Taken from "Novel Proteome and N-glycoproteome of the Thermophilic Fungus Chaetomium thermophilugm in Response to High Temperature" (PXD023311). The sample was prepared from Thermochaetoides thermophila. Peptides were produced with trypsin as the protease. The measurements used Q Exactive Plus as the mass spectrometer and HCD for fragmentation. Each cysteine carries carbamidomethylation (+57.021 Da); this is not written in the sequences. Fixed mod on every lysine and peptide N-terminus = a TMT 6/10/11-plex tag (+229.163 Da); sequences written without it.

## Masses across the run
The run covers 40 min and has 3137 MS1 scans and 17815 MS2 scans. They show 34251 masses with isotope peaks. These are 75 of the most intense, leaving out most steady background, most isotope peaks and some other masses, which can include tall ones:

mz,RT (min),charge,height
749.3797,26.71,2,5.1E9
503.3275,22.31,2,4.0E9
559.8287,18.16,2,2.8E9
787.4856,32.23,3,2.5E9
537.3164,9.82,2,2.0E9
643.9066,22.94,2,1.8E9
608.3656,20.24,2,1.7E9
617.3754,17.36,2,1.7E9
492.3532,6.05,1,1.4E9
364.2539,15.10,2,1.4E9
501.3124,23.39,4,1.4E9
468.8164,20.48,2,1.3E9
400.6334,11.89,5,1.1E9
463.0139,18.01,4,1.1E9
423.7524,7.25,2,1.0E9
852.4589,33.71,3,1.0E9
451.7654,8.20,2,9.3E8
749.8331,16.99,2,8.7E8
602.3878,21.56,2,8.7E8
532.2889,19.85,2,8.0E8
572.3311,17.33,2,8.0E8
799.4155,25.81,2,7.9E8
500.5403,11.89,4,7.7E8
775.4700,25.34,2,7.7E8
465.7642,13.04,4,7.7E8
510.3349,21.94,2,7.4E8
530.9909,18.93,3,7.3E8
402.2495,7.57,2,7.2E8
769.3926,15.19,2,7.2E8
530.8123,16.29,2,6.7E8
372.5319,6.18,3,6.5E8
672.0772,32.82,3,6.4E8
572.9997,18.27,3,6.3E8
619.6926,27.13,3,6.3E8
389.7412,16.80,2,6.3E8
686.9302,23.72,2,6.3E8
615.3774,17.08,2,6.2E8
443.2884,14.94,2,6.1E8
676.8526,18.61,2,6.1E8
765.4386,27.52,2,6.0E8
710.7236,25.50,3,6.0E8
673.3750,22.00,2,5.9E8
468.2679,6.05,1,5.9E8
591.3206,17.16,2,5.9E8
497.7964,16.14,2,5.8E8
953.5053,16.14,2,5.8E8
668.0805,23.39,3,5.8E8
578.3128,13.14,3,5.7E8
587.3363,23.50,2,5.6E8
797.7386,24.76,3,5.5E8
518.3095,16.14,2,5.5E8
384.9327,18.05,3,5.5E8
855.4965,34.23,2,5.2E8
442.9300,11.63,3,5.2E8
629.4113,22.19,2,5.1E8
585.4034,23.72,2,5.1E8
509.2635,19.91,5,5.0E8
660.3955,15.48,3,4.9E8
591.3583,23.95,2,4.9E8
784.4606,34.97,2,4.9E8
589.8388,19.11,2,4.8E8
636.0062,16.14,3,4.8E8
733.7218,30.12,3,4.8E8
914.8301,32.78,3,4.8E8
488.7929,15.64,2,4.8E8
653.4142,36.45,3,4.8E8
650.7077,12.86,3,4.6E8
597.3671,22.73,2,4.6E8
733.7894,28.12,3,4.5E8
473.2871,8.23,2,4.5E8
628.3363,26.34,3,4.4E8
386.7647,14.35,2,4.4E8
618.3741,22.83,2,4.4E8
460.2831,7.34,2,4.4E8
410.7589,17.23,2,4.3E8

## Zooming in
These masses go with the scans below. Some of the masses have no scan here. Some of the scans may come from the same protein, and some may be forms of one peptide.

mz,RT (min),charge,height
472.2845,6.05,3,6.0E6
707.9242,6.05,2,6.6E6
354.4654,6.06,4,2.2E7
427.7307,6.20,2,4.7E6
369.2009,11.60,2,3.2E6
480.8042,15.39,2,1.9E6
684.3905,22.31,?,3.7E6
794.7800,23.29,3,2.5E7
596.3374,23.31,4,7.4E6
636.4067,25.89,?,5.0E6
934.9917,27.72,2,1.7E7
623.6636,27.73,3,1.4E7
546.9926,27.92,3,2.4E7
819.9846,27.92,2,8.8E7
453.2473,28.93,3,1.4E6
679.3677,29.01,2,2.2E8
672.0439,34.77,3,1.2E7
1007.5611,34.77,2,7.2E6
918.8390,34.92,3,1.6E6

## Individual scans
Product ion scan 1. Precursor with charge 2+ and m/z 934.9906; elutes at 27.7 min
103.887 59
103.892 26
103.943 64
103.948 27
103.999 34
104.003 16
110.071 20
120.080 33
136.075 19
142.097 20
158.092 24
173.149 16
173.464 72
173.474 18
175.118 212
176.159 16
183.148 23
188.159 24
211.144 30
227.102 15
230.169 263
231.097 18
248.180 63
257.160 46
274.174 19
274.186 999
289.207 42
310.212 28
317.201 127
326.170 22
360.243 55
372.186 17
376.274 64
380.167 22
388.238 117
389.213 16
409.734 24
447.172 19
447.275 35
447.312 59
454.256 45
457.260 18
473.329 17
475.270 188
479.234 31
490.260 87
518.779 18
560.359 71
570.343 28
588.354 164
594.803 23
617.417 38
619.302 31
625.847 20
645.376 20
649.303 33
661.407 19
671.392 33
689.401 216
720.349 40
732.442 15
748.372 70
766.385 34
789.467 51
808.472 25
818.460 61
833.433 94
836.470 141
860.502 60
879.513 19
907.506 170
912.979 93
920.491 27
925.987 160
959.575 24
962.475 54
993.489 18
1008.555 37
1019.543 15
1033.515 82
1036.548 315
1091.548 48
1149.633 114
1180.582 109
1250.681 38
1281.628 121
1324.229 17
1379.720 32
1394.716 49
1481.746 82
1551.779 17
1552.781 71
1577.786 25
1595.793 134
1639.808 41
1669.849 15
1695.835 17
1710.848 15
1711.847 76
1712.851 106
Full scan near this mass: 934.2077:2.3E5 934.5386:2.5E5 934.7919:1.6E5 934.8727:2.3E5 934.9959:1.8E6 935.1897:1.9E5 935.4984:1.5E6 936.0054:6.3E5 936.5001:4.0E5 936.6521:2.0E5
Putative peptide: SASLTFAEITETDVR
Match probability: 0.99
Source protein: Vacuolar protein 8 (CTHT_0028960, G0S7V6, Chaetomium thermophilum)
Peak assignments: 120.080 (Imm-F), 158.092 (y1-NH3), 175.118 (y1), 230.169 (tag ion), 231.097 (int TE), 257.160 (y2-NH3), 274.186 (y2), 289.207 (a1), 317.201 (b1), 360.243 (a2), 372.186 (y3-NH3), 388.238 (b2), 389.213 (y3), 447.172 (int TETD), 447.275 (a3), 457.260 (b3-H2O), 475.270 (b3), 490.260 (y4), 560.359 (a4), 570.343 (b4-H2O), 588.354 (b4), 619.302 (y5), 661.407 (a5), 671.392 (b5-H2O), 689.401 (b5), 720.349 (y6), 808.472 (a6), 818.460 (b6-H2O), 833.433 (y7), 836.470 (b6), 879.513 (a7), 907.506 (b7), 925.987 (precursor-H2O²⁺), 962.475 (y8), 1008.555 (a8), 1033.515 (y9), 1036.548 (b8), 1149.633 (b9), 1180.582 (y10), 1250.681 (b10), 1281.628 (y11), 1379.720 (b11), 1394.716 (y12), 1481.746 (y13), 1552.781 (y14), 1577.786 (b13-H2O), 1595.793 (b13)

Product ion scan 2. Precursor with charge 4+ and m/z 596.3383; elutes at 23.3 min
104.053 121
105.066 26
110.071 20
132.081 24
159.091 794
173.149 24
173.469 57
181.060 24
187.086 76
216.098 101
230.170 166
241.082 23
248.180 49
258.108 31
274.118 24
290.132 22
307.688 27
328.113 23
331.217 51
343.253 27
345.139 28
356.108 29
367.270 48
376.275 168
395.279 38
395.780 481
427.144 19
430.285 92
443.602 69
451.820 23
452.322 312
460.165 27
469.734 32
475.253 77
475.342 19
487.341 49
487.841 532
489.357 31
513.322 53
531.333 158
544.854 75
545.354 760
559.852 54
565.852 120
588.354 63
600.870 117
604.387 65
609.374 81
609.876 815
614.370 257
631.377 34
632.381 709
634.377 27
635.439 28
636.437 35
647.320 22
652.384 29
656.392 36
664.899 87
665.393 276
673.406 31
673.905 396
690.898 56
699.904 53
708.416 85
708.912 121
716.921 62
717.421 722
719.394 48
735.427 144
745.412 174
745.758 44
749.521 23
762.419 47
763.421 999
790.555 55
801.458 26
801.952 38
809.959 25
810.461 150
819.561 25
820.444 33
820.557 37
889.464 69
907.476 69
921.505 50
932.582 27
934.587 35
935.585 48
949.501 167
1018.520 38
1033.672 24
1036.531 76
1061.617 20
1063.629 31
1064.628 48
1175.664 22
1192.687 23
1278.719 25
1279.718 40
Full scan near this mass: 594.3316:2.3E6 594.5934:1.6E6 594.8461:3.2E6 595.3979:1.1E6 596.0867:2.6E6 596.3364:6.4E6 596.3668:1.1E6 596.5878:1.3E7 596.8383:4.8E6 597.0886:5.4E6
Putative peptide: TVTTMWSQEDALGKK
Match probability: 0.99
Source protein: methylmalonate-semialdehyde dehydrogenase (CoA acylating) (CTHT_0053600, G0SBH5, Chaetomium thermophilum)
Peak assignments: 104.053 (Imm-M), 159.091 (Imm-W), 216.098 (int SQ), 230.170 (tag ion), 258.108 (int QE), 274.118 (int WS), 331.217 (b1), 345.139 (int SQE), 367.270 (y2²⁺), 376.275 (y1), 395.780 (y3²⁺), 430.285 (b2), 452.322 (y4²⁺), 460.165 (int SQED), 487.841 (y5²⁺), 513.322 (b3-H2O), 531.333 (b3), 545.354 (y6²⁺), 600.870 (y7-H2O²⁺), 604.387 (a4), 609.876 (y7²⁺), 614.370 (b4-H2O), 632.381 (b4), 664.899 (y8-H2O²⁺), 665.393 (y8-NH3²⁺), 673.905 (y8²⁺), 708.416 (y9-H2O²⁺), 708.912 (y9-NH3²⁺), 717.421 (y9²⁺), 735.427 (a5), 745.412 (b5-H2O), 763.421 (b5), 790.555 (y3), 801.458 (y10-H2O²⁺), 801.952 (y10-NH3²⁺), 810.461 (y10²⁺), 921.505 (a6), 949.501 (b6), 1018.520 (b7-H2O), 1036.531 (b7)

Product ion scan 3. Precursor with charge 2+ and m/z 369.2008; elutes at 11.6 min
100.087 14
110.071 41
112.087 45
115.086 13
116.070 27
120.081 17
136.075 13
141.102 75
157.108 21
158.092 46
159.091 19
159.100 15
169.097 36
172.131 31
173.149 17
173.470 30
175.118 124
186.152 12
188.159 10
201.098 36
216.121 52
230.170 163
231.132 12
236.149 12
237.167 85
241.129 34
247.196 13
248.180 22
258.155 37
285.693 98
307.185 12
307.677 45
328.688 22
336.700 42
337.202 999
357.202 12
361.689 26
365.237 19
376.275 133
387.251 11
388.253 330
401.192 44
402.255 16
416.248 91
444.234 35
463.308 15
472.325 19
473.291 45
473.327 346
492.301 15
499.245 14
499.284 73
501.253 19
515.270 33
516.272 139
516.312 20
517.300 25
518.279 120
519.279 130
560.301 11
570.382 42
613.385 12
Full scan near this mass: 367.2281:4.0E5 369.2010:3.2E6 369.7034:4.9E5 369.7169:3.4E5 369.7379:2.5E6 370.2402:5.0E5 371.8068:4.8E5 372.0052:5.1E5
Putative peptide: unknown

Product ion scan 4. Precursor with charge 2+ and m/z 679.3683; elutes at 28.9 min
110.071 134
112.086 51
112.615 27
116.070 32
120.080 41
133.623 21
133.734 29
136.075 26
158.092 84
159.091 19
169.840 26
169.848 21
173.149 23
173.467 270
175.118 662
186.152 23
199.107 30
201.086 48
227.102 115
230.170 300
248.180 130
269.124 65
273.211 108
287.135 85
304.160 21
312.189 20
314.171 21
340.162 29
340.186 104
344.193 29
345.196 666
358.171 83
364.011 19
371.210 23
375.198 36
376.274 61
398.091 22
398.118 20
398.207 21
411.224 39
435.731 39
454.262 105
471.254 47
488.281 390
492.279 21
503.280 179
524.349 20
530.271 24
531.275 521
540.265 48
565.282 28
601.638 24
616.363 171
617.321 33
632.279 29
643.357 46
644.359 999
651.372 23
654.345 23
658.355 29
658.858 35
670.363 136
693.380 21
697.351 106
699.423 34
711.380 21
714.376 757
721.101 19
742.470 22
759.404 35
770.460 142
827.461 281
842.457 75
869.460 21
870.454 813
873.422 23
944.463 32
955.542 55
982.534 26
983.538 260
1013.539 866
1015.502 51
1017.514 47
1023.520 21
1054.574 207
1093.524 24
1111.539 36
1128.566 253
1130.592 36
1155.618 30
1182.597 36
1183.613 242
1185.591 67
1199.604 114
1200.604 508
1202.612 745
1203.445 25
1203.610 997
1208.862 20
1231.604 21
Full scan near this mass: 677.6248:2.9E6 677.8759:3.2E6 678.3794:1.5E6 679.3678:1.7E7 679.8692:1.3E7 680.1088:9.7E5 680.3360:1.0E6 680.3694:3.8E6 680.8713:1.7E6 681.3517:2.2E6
Putative peptide: DWLPELAER
Match probability: 0.99
Source protein: methylmalonate-semialdehyde dehydrogenase (CoA acylating) (CTHT_0053600, G0SBH5, Chaetomium thermophilum)
Peak assignments: 112.086 (Imm-R-NH3), 158.092 (y1-NH3), 159.091 (Imm-W), 175.118 (y1), 199.107 (int PE-CO), 201.086 (int AE), 227.102 (int PE), 230.170 (tag ion), 287.135 (y2-NH3), 304.160 (y2), 314.171 (int ELA), 340.186 (int LPE), 345.196 (b1), 358.171 (y3-NH3), 375.198 (y3), 411.224 (int PELA), 471.254 (y4-NH3), 488.281 (y4), 503.280 (a2), 531.275 (b2), 540.265 (int PELAE), 616.363 (a3), 617.321 (y5), 644.359 (b3), 670.363 (precursor-H2O²⁺), 697.351 (y6-NH3), 714.376 (y6), 827.461 (y7), 842.457 (a5), 870.454 (b5), 955.542 (a6), 983.538 (b6), 1013.539 (y8), 1054.574 (b7), 1155.618 (a8), 1183.613 (b8)

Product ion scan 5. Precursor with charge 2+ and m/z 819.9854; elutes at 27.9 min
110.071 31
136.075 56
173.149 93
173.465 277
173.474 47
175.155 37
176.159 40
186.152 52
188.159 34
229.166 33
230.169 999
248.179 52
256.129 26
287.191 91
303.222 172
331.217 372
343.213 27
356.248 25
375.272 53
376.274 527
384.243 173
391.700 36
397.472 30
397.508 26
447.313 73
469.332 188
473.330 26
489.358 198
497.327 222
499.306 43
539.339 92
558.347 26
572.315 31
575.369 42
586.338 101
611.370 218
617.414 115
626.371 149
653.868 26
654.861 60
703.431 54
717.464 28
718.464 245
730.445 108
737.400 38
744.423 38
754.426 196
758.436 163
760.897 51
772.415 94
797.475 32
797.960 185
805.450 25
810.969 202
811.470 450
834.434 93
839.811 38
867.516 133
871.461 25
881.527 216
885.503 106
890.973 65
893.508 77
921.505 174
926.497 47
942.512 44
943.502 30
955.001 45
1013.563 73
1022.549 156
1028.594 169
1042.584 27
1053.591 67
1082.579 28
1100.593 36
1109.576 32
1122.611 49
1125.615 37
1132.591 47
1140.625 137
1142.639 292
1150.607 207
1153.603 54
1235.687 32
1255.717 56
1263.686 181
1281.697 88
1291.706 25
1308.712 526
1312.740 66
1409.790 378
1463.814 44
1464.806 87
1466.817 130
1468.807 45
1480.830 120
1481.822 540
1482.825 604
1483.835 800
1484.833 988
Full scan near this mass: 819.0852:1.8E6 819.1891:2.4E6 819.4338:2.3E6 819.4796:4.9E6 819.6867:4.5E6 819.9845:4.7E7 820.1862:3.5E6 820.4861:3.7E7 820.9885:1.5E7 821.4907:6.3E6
Putative peptide: PGINFYTQLK
Match probability: 0.99
Source protein: methylmalonate-semialdehyde dehydrogenase (CoA acylating) (CTHT_0053600, G0SBH5, Chaetomium thermophilum)
Peak assignments: 136.075 (Imm-Y), 230.169 (tag ion), 356.248 (a2), 376.274 (y1), 384.243 (b2), 469.332 (a3), 489.358 (y2), 497.327 (b3), 611.370 (b4), 617.414 (y3), 718.464 (y4), 730.445 (a5), 758.436 (b5), 810.969 (precursor-H2O²⁺), 811.470 (precursor-NH3²⁺), 881.527 (y5), 893.508 (a6), 921.505 (b6), 1022.549 (b7), 1028.594 (y6), 1122.611 (a8), 1125.615 (y7-NH3), 1132.591 (b8-H2O), 1142.639 (y7), 1150.607 (b8), 1235.687 (a9), 1255.717 (y8), 1263.686 (b9), 1312.740 (y9)

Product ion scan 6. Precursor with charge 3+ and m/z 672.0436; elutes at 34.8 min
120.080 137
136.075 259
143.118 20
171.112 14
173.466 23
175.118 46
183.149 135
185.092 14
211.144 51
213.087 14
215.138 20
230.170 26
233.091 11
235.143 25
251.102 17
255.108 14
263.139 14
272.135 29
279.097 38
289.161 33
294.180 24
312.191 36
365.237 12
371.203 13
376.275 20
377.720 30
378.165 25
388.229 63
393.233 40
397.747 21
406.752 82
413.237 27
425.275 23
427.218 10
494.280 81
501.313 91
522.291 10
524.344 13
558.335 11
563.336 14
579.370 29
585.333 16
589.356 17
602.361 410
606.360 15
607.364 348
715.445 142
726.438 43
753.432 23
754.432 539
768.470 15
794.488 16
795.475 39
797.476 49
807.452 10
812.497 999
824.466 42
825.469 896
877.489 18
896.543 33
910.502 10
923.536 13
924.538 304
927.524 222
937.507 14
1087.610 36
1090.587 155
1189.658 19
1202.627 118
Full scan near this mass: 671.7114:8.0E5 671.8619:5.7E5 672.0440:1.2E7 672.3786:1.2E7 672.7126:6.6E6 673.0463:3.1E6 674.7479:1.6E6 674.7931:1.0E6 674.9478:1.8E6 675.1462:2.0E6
Putative peptide: YTLFAVYDPITLVNR
Match probability: 0.99
Source protein: Methyltransferase domain-containing protein (CTHT_0044530, G0S947, Chaetomium thermophilum)
Peak assignments: 120.080 (Imm-F), 136.075 (Imm-Y), 143.118 (int AV-CO), 171.112 (int AV), 175.118 (y1), 183.149 (int PI-CO), 185.092 (int DP-CO), 211.144 (int PI), 213.087 (int DP), 215.138 (int TL), 230.170 (tag ion), 235.143 (int VY-CO), 251.102 (int YD-CO), 263.139 (int VY), 272.135 (y2-NH3), 279.097 (int YD), 289.161 (y2), 294.180 (int PIT-H2O), 312.191 (int PIT), 365.237 (a1), 371.203 (y3-NH3), 378.165 (int VYD), 388.229 (y3), 393.233 (b1), 397.747 (y7-H2O²⁺), 406.752 (y7²⁺), 425.275 (int PITL), 427.218 (int DPIT), 494.280 (b2), 501.313 (y4), 524.344 (int PITLV), 579.370 (a3), 585.333 (y5-NH3), 589.356 (b3-H2O), 602.361 (y5), 607.364 (b3), 715.445 (y6), 726.438 (a4), 754.432 (b4), 794.488 (y7-H2O), 795.475 (y7-NH3), 797.476 (a5), 807.452 (b5-H2O), 812.497 (y7), 825.469 (b5), 896.543 (a6), 910.502 (y8-NH3), 924.538 (b6), 927.524 (y8), 1087.610 (b7), 1090.587 (y9), 1189.658 (y10), 1202.627 (b8)

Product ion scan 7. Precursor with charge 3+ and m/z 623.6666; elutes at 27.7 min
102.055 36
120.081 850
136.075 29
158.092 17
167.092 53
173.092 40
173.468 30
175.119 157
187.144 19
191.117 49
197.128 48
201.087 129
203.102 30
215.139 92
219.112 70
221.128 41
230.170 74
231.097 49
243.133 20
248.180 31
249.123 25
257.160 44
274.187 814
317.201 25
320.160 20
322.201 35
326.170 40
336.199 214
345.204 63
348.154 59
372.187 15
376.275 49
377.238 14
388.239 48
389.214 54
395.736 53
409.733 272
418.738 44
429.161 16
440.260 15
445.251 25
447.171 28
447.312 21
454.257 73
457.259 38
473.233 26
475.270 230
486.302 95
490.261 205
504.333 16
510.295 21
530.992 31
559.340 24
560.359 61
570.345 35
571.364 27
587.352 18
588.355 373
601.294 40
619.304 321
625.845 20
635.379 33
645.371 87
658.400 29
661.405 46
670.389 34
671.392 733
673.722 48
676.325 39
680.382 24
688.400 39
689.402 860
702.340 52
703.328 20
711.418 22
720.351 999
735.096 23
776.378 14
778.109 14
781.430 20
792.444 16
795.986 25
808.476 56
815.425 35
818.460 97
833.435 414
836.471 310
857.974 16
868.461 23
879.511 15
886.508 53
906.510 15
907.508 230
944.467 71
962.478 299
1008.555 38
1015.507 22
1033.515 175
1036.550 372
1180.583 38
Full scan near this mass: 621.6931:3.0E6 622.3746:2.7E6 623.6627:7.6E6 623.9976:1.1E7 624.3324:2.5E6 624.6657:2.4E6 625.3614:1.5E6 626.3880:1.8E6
Same neutral mass as scan 1, in a different charge state and at about the same time. Shared peaks include scan 1's y3, y4, y5, y6, y7, y8, y9 and y10.
Putative peptide: SASLTFAEITETDVR
Match probability: 0.99
Source protein: Vacuolar protein 8 (CTHT_0028960, G0S7V6, Chaetomium thermophilum)
Peak assignments: 102.055 (Imm-E), 120.081 (Imm-F), 158.092 (y1-NH3), 173.092 (int AE-CO), 175.119 (y1), 187.144 (int LT-CO), 191.117 (int FA-CO), 197.128 (int LT-H2O), 201.087 (int AE), 203.102 (int TE-CO), 215.139 (int LT), 219.112 (int FA), 221.128 (int TF-CO), 230.170 (tag ion), 231.097 (int TE), 243.133 (int EI), 249.123 (int TF), 257.160 (y2-NH3), 274.187 (y2), 317.201 (b1), 320.160 (int TFA), 348.154 (int FAE), 372.187 (y3-NH3), 388.239 (b2), 389.214 (y3), 447.171 (int TETD), 457.259 (b3-H2O), 473.233 (y4-NH3), 475.270 (b3), 490.261 (y4), 560.359 (a4), 570.345 (b4-H2O), 588.355 (b4), 601.294 (y5-H2O), 619.304 (y5), 661.405 (a5), 671.392 (b5-H2O), 689.402 (b5), 702.340 (y6-H2O), 703.328 (y6-NH3), 720.351 (y6), 808.476 (a6), 815.425 (y7-H2O), 818.460 (b6-H2O), 833.435 (y7), 836.471 (b6), 879.511 (a7), 907.508 (b7), 944.467 (y8-H2O), 962.478 (y8), 1008.555 (a8), 1015.507 (y9-H2O), 1033.515 (y9), 1036.550 (b8), 1180.583 (y10)

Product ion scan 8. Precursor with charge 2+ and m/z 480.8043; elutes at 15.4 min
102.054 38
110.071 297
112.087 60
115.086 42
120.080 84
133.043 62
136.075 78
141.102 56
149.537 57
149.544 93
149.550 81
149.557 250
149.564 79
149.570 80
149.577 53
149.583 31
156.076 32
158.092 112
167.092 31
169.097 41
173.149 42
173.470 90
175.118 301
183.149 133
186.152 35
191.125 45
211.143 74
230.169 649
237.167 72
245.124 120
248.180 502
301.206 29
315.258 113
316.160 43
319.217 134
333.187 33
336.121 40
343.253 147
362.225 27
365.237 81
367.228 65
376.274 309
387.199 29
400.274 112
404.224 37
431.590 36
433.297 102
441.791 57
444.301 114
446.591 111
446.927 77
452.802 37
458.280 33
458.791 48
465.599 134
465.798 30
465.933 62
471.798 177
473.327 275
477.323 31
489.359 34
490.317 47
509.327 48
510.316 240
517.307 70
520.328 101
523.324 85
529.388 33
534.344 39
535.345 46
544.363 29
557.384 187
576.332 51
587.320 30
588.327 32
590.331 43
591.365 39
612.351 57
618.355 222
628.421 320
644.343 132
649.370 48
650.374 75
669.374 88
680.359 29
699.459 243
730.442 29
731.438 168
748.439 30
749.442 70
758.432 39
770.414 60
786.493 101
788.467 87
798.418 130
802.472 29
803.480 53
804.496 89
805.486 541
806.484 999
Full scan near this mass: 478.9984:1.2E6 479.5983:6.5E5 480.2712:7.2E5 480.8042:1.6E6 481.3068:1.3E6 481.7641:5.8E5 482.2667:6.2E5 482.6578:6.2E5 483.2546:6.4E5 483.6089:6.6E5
Putative peptide: LTIAASR
Match probability: 0.99
Source protein: DNA repair exonuclease-like protein (CTHT_0073480, G0SHV2, Chaetomium thermophilum)
Peak assignments: 112.087 (Imm-R-NH3), 158.092 (y1-NH3), 175.118 (y1), 230.169 (tag ion), 245.124 (y2-NH3), 315.258 (a1), 316.160 (y3-NH3), 333.187 (y3), 343.253 (b1), 387.199 (y4-NH3), 404.224 (y4), 444.301 (b2), 471.798 (precursor-H2O²⁺), 517.307 (y5), 529.388 (a3), 557.384 (b3), 618.355 (y6), 628.421 (b4), 699.459 (b5), 786.493 (b6)

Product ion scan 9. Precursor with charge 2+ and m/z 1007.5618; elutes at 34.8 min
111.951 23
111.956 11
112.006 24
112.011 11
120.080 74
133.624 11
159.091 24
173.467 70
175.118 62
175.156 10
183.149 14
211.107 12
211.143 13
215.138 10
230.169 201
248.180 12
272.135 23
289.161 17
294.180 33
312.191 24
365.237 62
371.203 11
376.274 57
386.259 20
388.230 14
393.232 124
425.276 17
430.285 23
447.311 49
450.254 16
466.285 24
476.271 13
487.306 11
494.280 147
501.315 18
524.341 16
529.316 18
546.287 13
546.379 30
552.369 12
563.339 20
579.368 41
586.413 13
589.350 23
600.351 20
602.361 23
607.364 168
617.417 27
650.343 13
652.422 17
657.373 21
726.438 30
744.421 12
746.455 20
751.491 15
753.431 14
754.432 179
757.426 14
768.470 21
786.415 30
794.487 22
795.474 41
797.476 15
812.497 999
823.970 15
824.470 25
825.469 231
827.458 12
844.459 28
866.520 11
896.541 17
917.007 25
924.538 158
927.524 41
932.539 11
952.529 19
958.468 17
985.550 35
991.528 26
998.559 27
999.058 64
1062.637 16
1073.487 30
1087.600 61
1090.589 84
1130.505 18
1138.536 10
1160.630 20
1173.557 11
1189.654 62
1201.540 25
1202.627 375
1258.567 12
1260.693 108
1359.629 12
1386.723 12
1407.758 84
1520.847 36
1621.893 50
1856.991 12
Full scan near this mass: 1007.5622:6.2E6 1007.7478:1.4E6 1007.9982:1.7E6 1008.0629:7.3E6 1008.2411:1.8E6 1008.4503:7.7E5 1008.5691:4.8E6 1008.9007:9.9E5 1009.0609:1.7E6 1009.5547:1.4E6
The same neutral mass as scan 6, at another charge and at about the same time. Shared peaks include that scan's y2, y3, y4, y5, y7, y8, y9 and y10.
Putative peptide: YTLFAVYDPITLVNR
Match probability: 0.99
Source protein: Methyltransferase domain-containing protein (CTHT_0044530, G0S947, Chaetomium thermophilum)
Peak assignments: 120.080 (Imm-F), 175.118 (y1), 183.149 (int PI-CO), 211.143 (int PI), 215.138 (int TL), 230.169 (tag ion), 272.135 (y2-NH3), 289.161 (y2), 294.180 (int PIT-H2O), 312.191 (int PIT), 365.237 (a1), 371.203 (y3-NH3), 388.230 (y3), 393.232 (b1), 425.276 (int PITL), 466.285 (a2), 476.271 (b2-H2O), 494.280 (b2), 501.315 (y4), 524.341 (int PITLV), 579.368 (a3), 589.350 (b3-H2O), 602.361 (y5), 607.364 (b3), 726.438 (a4), 754.432 (b4), 794.487 (y7-H2O), 795.474 (y7-NH3), 797.476 (a5), 812.497 (y7), 825.469 (b5), 896.541 (a6), 924.538 (b6), 927.524 (y8), 998.559 (precursor-H2O²⁺), 999.058 (precursor-NH3²⁺), 1087.600 (b7), 1090.589 (y9), 1189.654 (y10), 1202.627 (b8), 1260.693 (y11), 1407.758 (y12), 1520.847 (y13), 1621.893 (y14)

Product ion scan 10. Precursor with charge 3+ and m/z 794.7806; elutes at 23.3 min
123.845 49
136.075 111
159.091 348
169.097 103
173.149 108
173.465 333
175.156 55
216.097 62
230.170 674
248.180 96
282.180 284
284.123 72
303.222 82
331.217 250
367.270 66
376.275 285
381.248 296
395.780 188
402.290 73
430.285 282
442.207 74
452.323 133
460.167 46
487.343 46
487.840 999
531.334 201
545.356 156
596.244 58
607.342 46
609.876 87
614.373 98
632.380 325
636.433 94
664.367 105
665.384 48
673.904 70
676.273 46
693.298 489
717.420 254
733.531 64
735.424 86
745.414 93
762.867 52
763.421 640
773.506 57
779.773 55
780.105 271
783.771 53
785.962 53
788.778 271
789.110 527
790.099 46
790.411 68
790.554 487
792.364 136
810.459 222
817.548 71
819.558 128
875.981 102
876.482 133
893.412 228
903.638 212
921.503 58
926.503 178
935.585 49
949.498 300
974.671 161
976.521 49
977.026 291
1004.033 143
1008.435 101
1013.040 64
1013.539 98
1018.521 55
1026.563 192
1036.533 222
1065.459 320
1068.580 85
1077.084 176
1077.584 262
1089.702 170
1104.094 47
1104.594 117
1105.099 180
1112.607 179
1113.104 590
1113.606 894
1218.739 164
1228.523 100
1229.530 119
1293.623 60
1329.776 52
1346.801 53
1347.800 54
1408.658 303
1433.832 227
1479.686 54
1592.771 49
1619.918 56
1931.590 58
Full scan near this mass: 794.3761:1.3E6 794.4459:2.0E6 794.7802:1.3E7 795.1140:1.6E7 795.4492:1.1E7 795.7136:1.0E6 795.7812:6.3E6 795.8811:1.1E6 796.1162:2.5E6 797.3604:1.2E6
The same neutral mass as scan 2, in a different charge state and at about the same time. The peaks in common include that scan's y3²⁺, y4²⁺, y5²⁺, y6²⁺, y7²⁺, y8²⁺, y9²⁺ and y10²⁺.
Putative peptide: TVTTMWSQEDALGKK
Match probability: 0.99
Source protein: methylmalonate-semialdehyde dehydrogenase (CoA acylating) (CTHT_0053600, G0SBH5, Chaetomium thermophilum)
Peak assignments: 159.091 (Imm-W), 216.097 (int SQ), 230.170 (tag ion), 303.222 (a1), 331.217 (b1), 367.270 (y2²⁺), 376.275 (y1), 395.780 (y3²⁺), 402.290 (a2), 430.285 (b2), 452.323 (y4²⁺), 460.167 (int SQED), 487.840 (y5²⁺), 531.334 (b3), 545.356 (y6²⁺), 609.876 (y7²⁺), 614.373 (b4-H2O), 632.380 (b4), 673.904 (y8²⁺), 717.420 (y9²⁺), 733.531 (y2), 735.424 (a5), 745.414 (b5-H2O), 763.421 (b5), 788.778 (precursor-H2O³⁺), 789.110 (precursor-NH3³⁺), 790.554 (y3), 810.459 (y10²⁺), 875.981 (y11²⁺), 876.482 (y11²⁺ 13C), 903.638 (y4), 921.503 (a6), 926.503 (y12²⁺), 949.498 (b6), 974.671 (y5), 977.026 (y13²⁺), 1004.033 (b14²⁺), 1018.521 (b7-H2O), 1026.563 (y14²⁺), 1036.533 (b7), 1089.702 (y6), 1218.739 (y7), 1293.623 (b9), 1329.776 (y8-NH3), 1346.801 (y8), 1347.800 (y8 13C), 1408.658 (b10), 1433.832 (y9), 1479.686 (b11), 1592.771 (b12), 1619.918 (y10)

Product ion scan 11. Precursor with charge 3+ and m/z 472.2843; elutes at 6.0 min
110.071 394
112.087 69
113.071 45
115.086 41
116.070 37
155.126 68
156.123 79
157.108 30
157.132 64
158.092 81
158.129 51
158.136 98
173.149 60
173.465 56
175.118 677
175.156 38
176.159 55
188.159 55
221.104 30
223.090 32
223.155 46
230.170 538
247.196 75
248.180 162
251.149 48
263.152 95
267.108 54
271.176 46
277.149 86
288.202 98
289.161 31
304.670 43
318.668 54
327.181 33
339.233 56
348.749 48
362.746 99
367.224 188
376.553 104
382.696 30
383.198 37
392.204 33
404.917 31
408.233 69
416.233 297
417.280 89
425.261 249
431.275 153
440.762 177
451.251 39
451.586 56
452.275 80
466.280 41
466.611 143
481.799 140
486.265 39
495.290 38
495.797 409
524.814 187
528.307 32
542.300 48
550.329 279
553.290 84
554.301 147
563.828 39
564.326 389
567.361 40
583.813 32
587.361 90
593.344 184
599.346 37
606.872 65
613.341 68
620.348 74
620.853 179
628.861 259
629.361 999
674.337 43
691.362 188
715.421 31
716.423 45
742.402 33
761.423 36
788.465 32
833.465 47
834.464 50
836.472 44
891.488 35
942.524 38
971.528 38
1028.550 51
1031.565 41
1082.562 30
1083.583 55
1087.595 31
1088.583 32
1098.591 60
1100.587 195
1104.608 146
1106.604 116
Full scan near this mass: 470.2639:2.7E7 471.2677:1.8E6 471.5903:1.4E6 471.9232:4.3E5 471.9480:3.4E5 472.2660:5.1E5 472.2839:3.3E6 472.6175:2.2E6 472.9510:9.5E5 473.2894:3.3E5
Putative peptide: HKHEHLR
Match probability: 0.99
Source protein: Acetolactate synthase small subunit-like protein (CTHT_0008710, G0S046, Chaetomium thermophilum)
Peak assignments: 110.071 (Imm-H), 112.087 (Imm-R-NH3), 157.108 (y1-H2O), 158.092 (y1-NH3), 175.118 (y1), 230.170 (tag ion), 271.176 (y2-NH3), 288.202 (y2), 339.233 (a1), 362.746 (b2²⁺), 367.224 (b1), 408.233 (y3-NH3), 425.261 (y3), 431.275 (b3²⁺), 466.280 (precursor-H2O³⁺), 466.611 (precursor-NH3³⁺), 495.797 (b4²⁺), 524.814 (y6²⁺), 554.301 (y4), 564.326 (b5²⁺), 674.337 (y5-NH3), 691.362 (y5), 761.423 (int KHEH)

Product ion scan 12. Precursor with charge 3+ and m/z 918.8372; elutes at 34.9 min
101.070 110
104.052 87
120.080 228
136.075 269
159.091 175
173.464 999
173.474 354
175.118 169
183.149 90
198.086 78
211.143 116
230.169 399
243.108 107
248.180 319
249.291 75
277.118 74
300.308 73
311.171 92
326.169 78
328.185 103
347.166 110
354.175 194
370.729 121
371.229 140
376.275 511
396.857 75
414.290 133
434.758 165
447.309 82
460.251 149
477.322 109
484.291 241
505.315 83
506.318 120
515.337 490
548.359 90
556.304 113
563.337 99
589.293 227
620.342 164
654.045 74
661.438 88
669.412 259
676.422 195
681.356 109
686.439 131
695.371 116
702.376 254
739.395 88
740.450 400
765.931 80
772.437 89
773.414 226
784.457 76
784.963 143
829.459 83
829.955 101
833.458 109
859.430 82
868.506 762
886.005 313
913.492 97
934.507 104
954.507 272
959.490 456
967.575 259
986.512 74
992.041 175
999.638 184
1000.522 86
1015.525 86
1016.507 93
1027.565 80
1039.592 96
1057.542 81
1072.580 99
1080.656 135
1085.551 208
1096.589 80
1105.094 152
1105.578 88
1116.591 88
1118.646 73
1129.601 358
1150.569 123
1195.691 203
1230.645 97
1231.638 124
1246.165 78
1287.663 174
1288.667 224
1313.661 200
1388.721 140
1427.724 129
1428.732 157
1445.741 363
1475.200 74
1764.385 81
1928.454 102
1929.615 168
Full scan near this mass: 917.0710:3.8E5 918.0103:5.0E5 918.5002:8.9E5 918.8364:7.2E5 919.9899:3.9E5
Putative peptide: LATPGAQVLDLGTGTGIWAIELGDR via the M+1 peak
Match probability: 0.99
Source protein: Methyltransferase domain-containing protein (CTHT_0044530, G0S947, Chaetomium thermophilum)
Peak assignments: 101.070 (Imm-Q), 159.091 (Imm-W), 175.118 (y1), 230.169 (tag ion), 328.185 (int VLD), 347.166 (y3), 354.175 (int PGAQ), 414.290 (b2), 460.251 (y4), 484.291 (int IWAI), 515.337 (b3), 556.304 (y10-H2O²⁺), 589.293 (y5), 669.412 (b5), 702.376 (y6), 740.450 (b6), 773.414 (y7), 868.506 (b7), 934.507 (y18-H2O²⁺), 959.490 (y8), 967.575 (b8), 1072.580 (y9), 1080.656 (b9), 1129.601 (y10), 1195.691 (b10), 1230.645 (y11), 1231.638 (y11 13C), 1287.663 (y12), 1288.667 (y12 13C), 1388.721 (y13), 1427.724 (y14-H2O), 1428.732 (y14-H2O 13C), 1445.741 (y14)

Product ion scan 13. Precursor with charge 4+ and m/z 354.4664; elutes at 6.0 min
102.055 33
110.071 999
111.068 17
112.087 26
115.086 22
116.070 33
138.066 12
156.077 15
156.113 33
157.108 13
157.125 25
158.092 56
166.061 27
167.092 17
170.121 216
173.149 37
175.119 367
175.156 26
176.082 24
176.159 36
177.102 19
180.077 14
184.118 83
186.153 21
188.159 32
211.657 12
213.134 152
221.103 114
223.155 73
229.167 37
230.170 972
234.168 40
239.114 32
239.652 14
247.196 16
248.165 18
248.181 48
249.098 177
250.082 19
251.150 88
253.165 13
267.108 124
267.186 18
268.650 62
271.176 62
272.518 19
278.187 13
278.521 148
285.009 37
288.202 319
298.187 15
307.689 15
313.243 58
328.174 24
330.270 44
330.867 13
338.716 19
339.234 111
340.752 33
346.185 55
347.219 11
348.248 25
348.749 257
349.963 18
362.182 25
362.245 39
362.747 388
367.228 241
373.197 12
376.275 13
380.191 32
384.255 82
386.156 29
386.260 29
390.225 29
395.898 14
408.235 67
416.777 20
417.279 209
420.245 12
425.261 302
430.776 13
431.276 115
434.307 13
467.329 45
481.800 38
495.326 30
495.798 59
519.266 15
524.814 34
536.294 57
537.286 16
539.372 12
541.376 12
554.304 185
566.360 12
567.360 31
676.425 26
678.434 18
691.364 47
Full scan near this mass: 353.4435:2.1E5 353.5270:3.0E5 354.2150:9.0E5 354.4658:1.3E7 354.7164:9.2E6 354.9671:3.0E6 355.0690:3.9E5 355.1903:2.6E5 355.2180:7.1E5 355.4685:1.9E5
Same neutral mass as scan 11, at another charge and at about the same time. Recurring here: that scan's b3²⁺, b4²⁺, y1, y2, y3, y4, y5 and y6²⁺.
Putative peptide: HKHEHLR
Match probability: 0.99
Source protein: Acetolactate synthase small subunit-like protein (CTHT_0008710, G0S046, Chaetomium thermophilum)
Peak assignments: 102.055 (Imm-E), 110.071 (Imm-H), 112.087 (Imm-R-NH3), 157.108 (y1-H2O), 158.092 (y1-NH3), 175.119 (y1), 184.118 (b1²⁺), 213.134 (y3²⁺), 223.155 (int HL-CO), 230.170 (tag ion), 239.114 (int HE-CO), 249.098 (int HE-H2O), 251.150 (int HL), 267.108 (int HE), 268.650 (y4-H2O²⁺), 271.176 (y2-NH3), 288.202 (y2), 330.867 (b4³⁺), 339.234 (a1), 346.185 (y5²⁺), 349.963 (precursor-H2O⁴⁺), 362.182 (int EHL-H2O), 362.747 (b2²⁺), 367.228 (b1), 380.191 (int EHL), 408.235 (y3-NH3), 425.261 (y3), 431.276 (b3²⁺), 467.329 (int KH-CO), 495.326 (int KH), 495.798 (b4²⁺), 524.814 (y6²⁺), 536.294 (y4-H2O), 554.304 (y4), 691.364 (y5)

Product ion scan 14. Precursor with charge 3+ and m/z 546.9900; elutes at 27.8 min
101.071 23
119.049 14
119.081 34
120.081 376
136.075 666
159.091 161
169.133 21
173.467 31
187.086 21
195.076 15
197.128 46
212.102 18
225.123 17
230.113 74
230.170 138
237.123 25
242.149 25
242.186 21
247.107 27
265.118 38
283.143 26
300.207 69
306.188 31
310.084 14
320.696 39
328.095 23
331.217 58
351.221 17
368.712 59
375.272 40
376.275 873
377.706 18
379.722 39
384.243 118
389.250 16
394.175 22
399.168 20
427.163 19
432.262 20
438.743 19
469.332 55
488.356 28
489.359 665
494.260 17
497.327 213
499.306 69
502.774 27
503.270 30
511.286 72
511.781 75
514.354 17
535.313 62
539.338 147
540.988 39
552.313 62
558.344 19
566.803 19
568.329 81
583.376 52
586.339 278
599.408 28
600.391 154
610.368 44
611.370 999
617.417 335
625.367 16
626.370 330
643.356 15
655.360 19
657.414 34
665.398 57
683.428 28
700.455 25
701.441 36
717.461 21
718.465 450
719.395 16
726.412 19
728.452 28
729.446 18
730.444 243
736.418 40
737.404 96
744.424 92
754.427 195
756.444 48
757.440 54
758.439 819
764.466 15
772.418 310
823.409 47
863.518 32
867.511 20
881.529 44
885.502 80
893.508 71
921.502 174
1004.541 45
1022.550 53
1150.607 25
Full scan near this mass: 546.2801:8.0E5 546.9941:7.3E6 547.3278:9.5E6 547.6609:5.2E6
The same neutral mass as scan 5, in a different charge state and at about the same time. Shared peaks include scan 5's b6, b7, b8, y1, y2, y3, y4 and y5.
Putative peptide: PGINFYTQLK
Match probability: 0.99
Source protein: methylmalonate-semialdehyde dehydrogenase (CoA acylating) (CTHT_0053600, G0SBH5, Chaetomium thermophilum)
Peak assignments: 101.071 (Imm-Q), 120.081 (Imm-F), 136.075 (Imm-Y), 212.102 (int TQ-H2O), 230.113 (int TQ), 230.170 (tag ion), 237.123 (int YT-CO), 242.149 (int QL), 247.107 (int YT-H2O), 265.118 (int YT), 351.221 (y4-NH3²⁺), 376.275 (y1), 384.243 (b2), 432.262 (y5-H2O²⁺), 469.332 (a3), 489.359 (y2), 497.327 (b3), 540.988 (precursor-H2O³⁺), 583.376 (a4), 599.408 (y3-H2O), 600.391 (y3-NH3), 611.370 (b4), 617.417 (y3), 700.455 (y4-H2O), 701.441 (y4-NH3), 718.465 (y4), 730.444 (a5), 758.439 (b5), 863.518 (y5-H2O), 881.529 (y5), 893.508 (a6), 921.502 (b6), 1004.541 (b7-H2O), 1022.550 (b7), 1150.607 (b8)

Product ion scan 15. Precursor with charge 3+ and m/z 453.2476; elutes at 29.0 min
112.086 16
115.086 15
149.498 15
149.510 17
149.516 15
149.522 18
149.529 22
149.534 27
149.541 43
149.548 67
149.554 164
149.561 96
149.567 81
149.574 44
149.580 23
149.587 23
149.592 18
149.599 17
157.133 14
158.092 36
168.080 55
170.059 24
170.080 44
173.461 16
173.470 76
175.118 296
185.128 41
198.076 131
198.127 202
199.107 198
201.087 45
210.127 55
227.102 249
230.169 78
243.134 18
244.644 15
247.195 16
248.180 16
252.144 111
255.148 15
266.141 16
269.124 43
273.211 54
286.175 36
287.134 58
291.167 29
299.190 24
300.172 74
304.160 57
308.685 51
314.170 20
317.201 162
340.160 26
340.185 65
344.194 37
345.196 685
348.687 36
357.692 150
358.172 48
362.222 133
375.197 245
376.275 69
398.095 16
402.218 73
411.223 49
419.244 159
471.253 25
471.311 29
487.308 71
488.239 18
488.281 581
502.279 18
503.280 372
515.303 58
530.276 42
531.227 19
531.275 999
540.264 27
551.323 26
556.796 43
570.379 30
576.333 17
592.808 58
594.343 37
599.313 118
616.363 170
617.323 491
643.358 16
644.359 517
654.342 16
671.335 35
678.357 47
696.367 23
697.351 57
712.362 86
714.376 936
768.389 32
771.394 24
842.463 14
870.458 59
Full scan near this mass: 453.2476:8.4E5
The same neutral mass as scan 4, at another charge and at about the same time. Shared peaks include scan 4's b3, b5, y1, y2, y3, y4, y5 and y6.
Putative peptide: DWLPELAER
Match probability: 0.99
Source protein: methylmalonate-semialdehyde dehydrogenase (CoA acylating) (CTHT_0053600, G0SBH5, Chaetomium thermophilum)
Peak assignments: 112.086 (Imm-R-NH3), 157.133 (int LA-CO), 158.092 (y1-NH3), 175.118 (y1), 185.128 (int LA), 199.107 (int PE-CO), 201.087 (int AE), 227.102 (int PE), 230.169 (tag ion), 243.134 (int EL), 244.644 (y4²⁺), 287.134 (y2-NH3), 300.172 (int WL), 304.160 (y2), 314.170 (int ELA), 317.201 (a1), 340.185 (int LPE), 345.196 (b1), 348.687 (y6-H2O²⁺), 357.692 (y6²⁺), 358.172 (y3-NH3), 375.197 (y3), 411.223 (int PELA), 471.253 (y4-NH3), 488.281 (y4), 503.280 (a2), 531.275 (b2), 540.264 (int PELAE), 599.313 (y5-H2O), 616.363 (a3), 617.323 (y5), 644.359 (b3), 696.367 (y6-H2O), 697.351 (y6-NH3), 714.376 (y6), 842.463 (a5), 870.458 (b5)

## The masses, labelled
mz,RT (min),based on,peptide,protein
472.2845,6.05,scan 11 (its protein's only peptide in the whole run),HKHEHLR,Acetolactate synthase small subunit-like protein (G0S046) (rests on one peptide)
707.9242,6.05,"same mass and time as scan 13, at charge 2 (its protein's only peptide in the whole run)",HKHEHLR,Acetolactate synthase small subunit-like protein (G0S046) (rests on one peptide)
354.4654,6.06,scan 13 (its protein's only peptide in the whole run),HKHEHLR,Acetolactate synthase small subunit-like protein (G0S046) (rests on one peptide)
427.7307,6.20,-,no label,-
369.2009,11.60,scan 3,no label,-
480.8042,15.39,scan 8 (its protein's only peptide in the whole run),LTIAASR,DNA repair exonuclease-like protein (G0SHV2) (rests on one peptide)
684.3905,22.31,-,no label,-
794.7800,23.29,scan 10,TVTTMWSQEDALGKK,methylmalonate-semialdehyde dehydrogenase (CoA acylating) (G0SBH5)
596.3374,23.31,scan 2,TVTTMWSQEDALGKK,methylmalonate-semialdehyde dehydrogenase (CoA acylating) (G0SBH5)
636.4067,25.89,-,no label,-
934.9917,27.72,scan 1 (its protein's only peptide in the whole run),SASLTFAEITETDVR,Vacuolar protein 8 (G0S7V6) (rests on one peptide)
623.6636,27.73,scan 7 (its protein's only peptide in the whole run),SASLTFAEITETDVR,Vacuolar protein 8 (G0S7V6) (rests on one peptide)
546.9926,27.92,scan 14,PGINFYTQLK,methylmalonate-semialdehyde dehydrogenase (CoA acylating) (G0SBH5)
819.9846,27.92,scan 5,PGINFYTQLK,methylmalonate-semialdehyde dehydrogenase (CoA acylating) (G0SBH5)
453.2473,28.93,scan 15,DWLPELAER,methylmalonate-semialdehyde dehydrogenase (CoA acylating) (G0SBH5)
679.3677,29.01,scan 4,DWLPELAER,methylmalonate-semialdehyde dehydrogenase (CoA acylating) (G0SBH5)
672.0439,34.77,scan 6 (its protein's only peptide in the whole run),YTLFAVYDPITLVNR,Methyltransferase domain-containing protein (G0S947) (rests on one peptide)
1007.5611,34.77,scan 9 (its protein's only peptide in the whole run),YTLFAVYDPITLVNR,Methyltransferase domain-containing protein (G0S947) (rests on one peptide)
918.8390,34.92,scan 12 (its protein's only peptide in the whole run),LATPGAQVLDLGTGTGIWAIELGDR via the M+1 peak,Methyltransferase domain-containing protein (G0S947) (rests on one peptide)

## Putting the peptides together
- Scans 2, 4, 5, 10, 14 and 15: 3 peptides of methylmalonate-semialdehyde dehydrogenase (CoA acylating) (CTHT_0053600, G0SBH5, Chaetomium thermophilum). These scans cover residues 384-392 and 556-580 of its 589 residues.
- Scans 6, 9 and 12: 2 peptides of Methyltransferase domain-containing protein (CTHT_0044530, G0S947, Chaetomium thermophilum). These scans cover residues 224-248 and 296-310 of its 463 residues.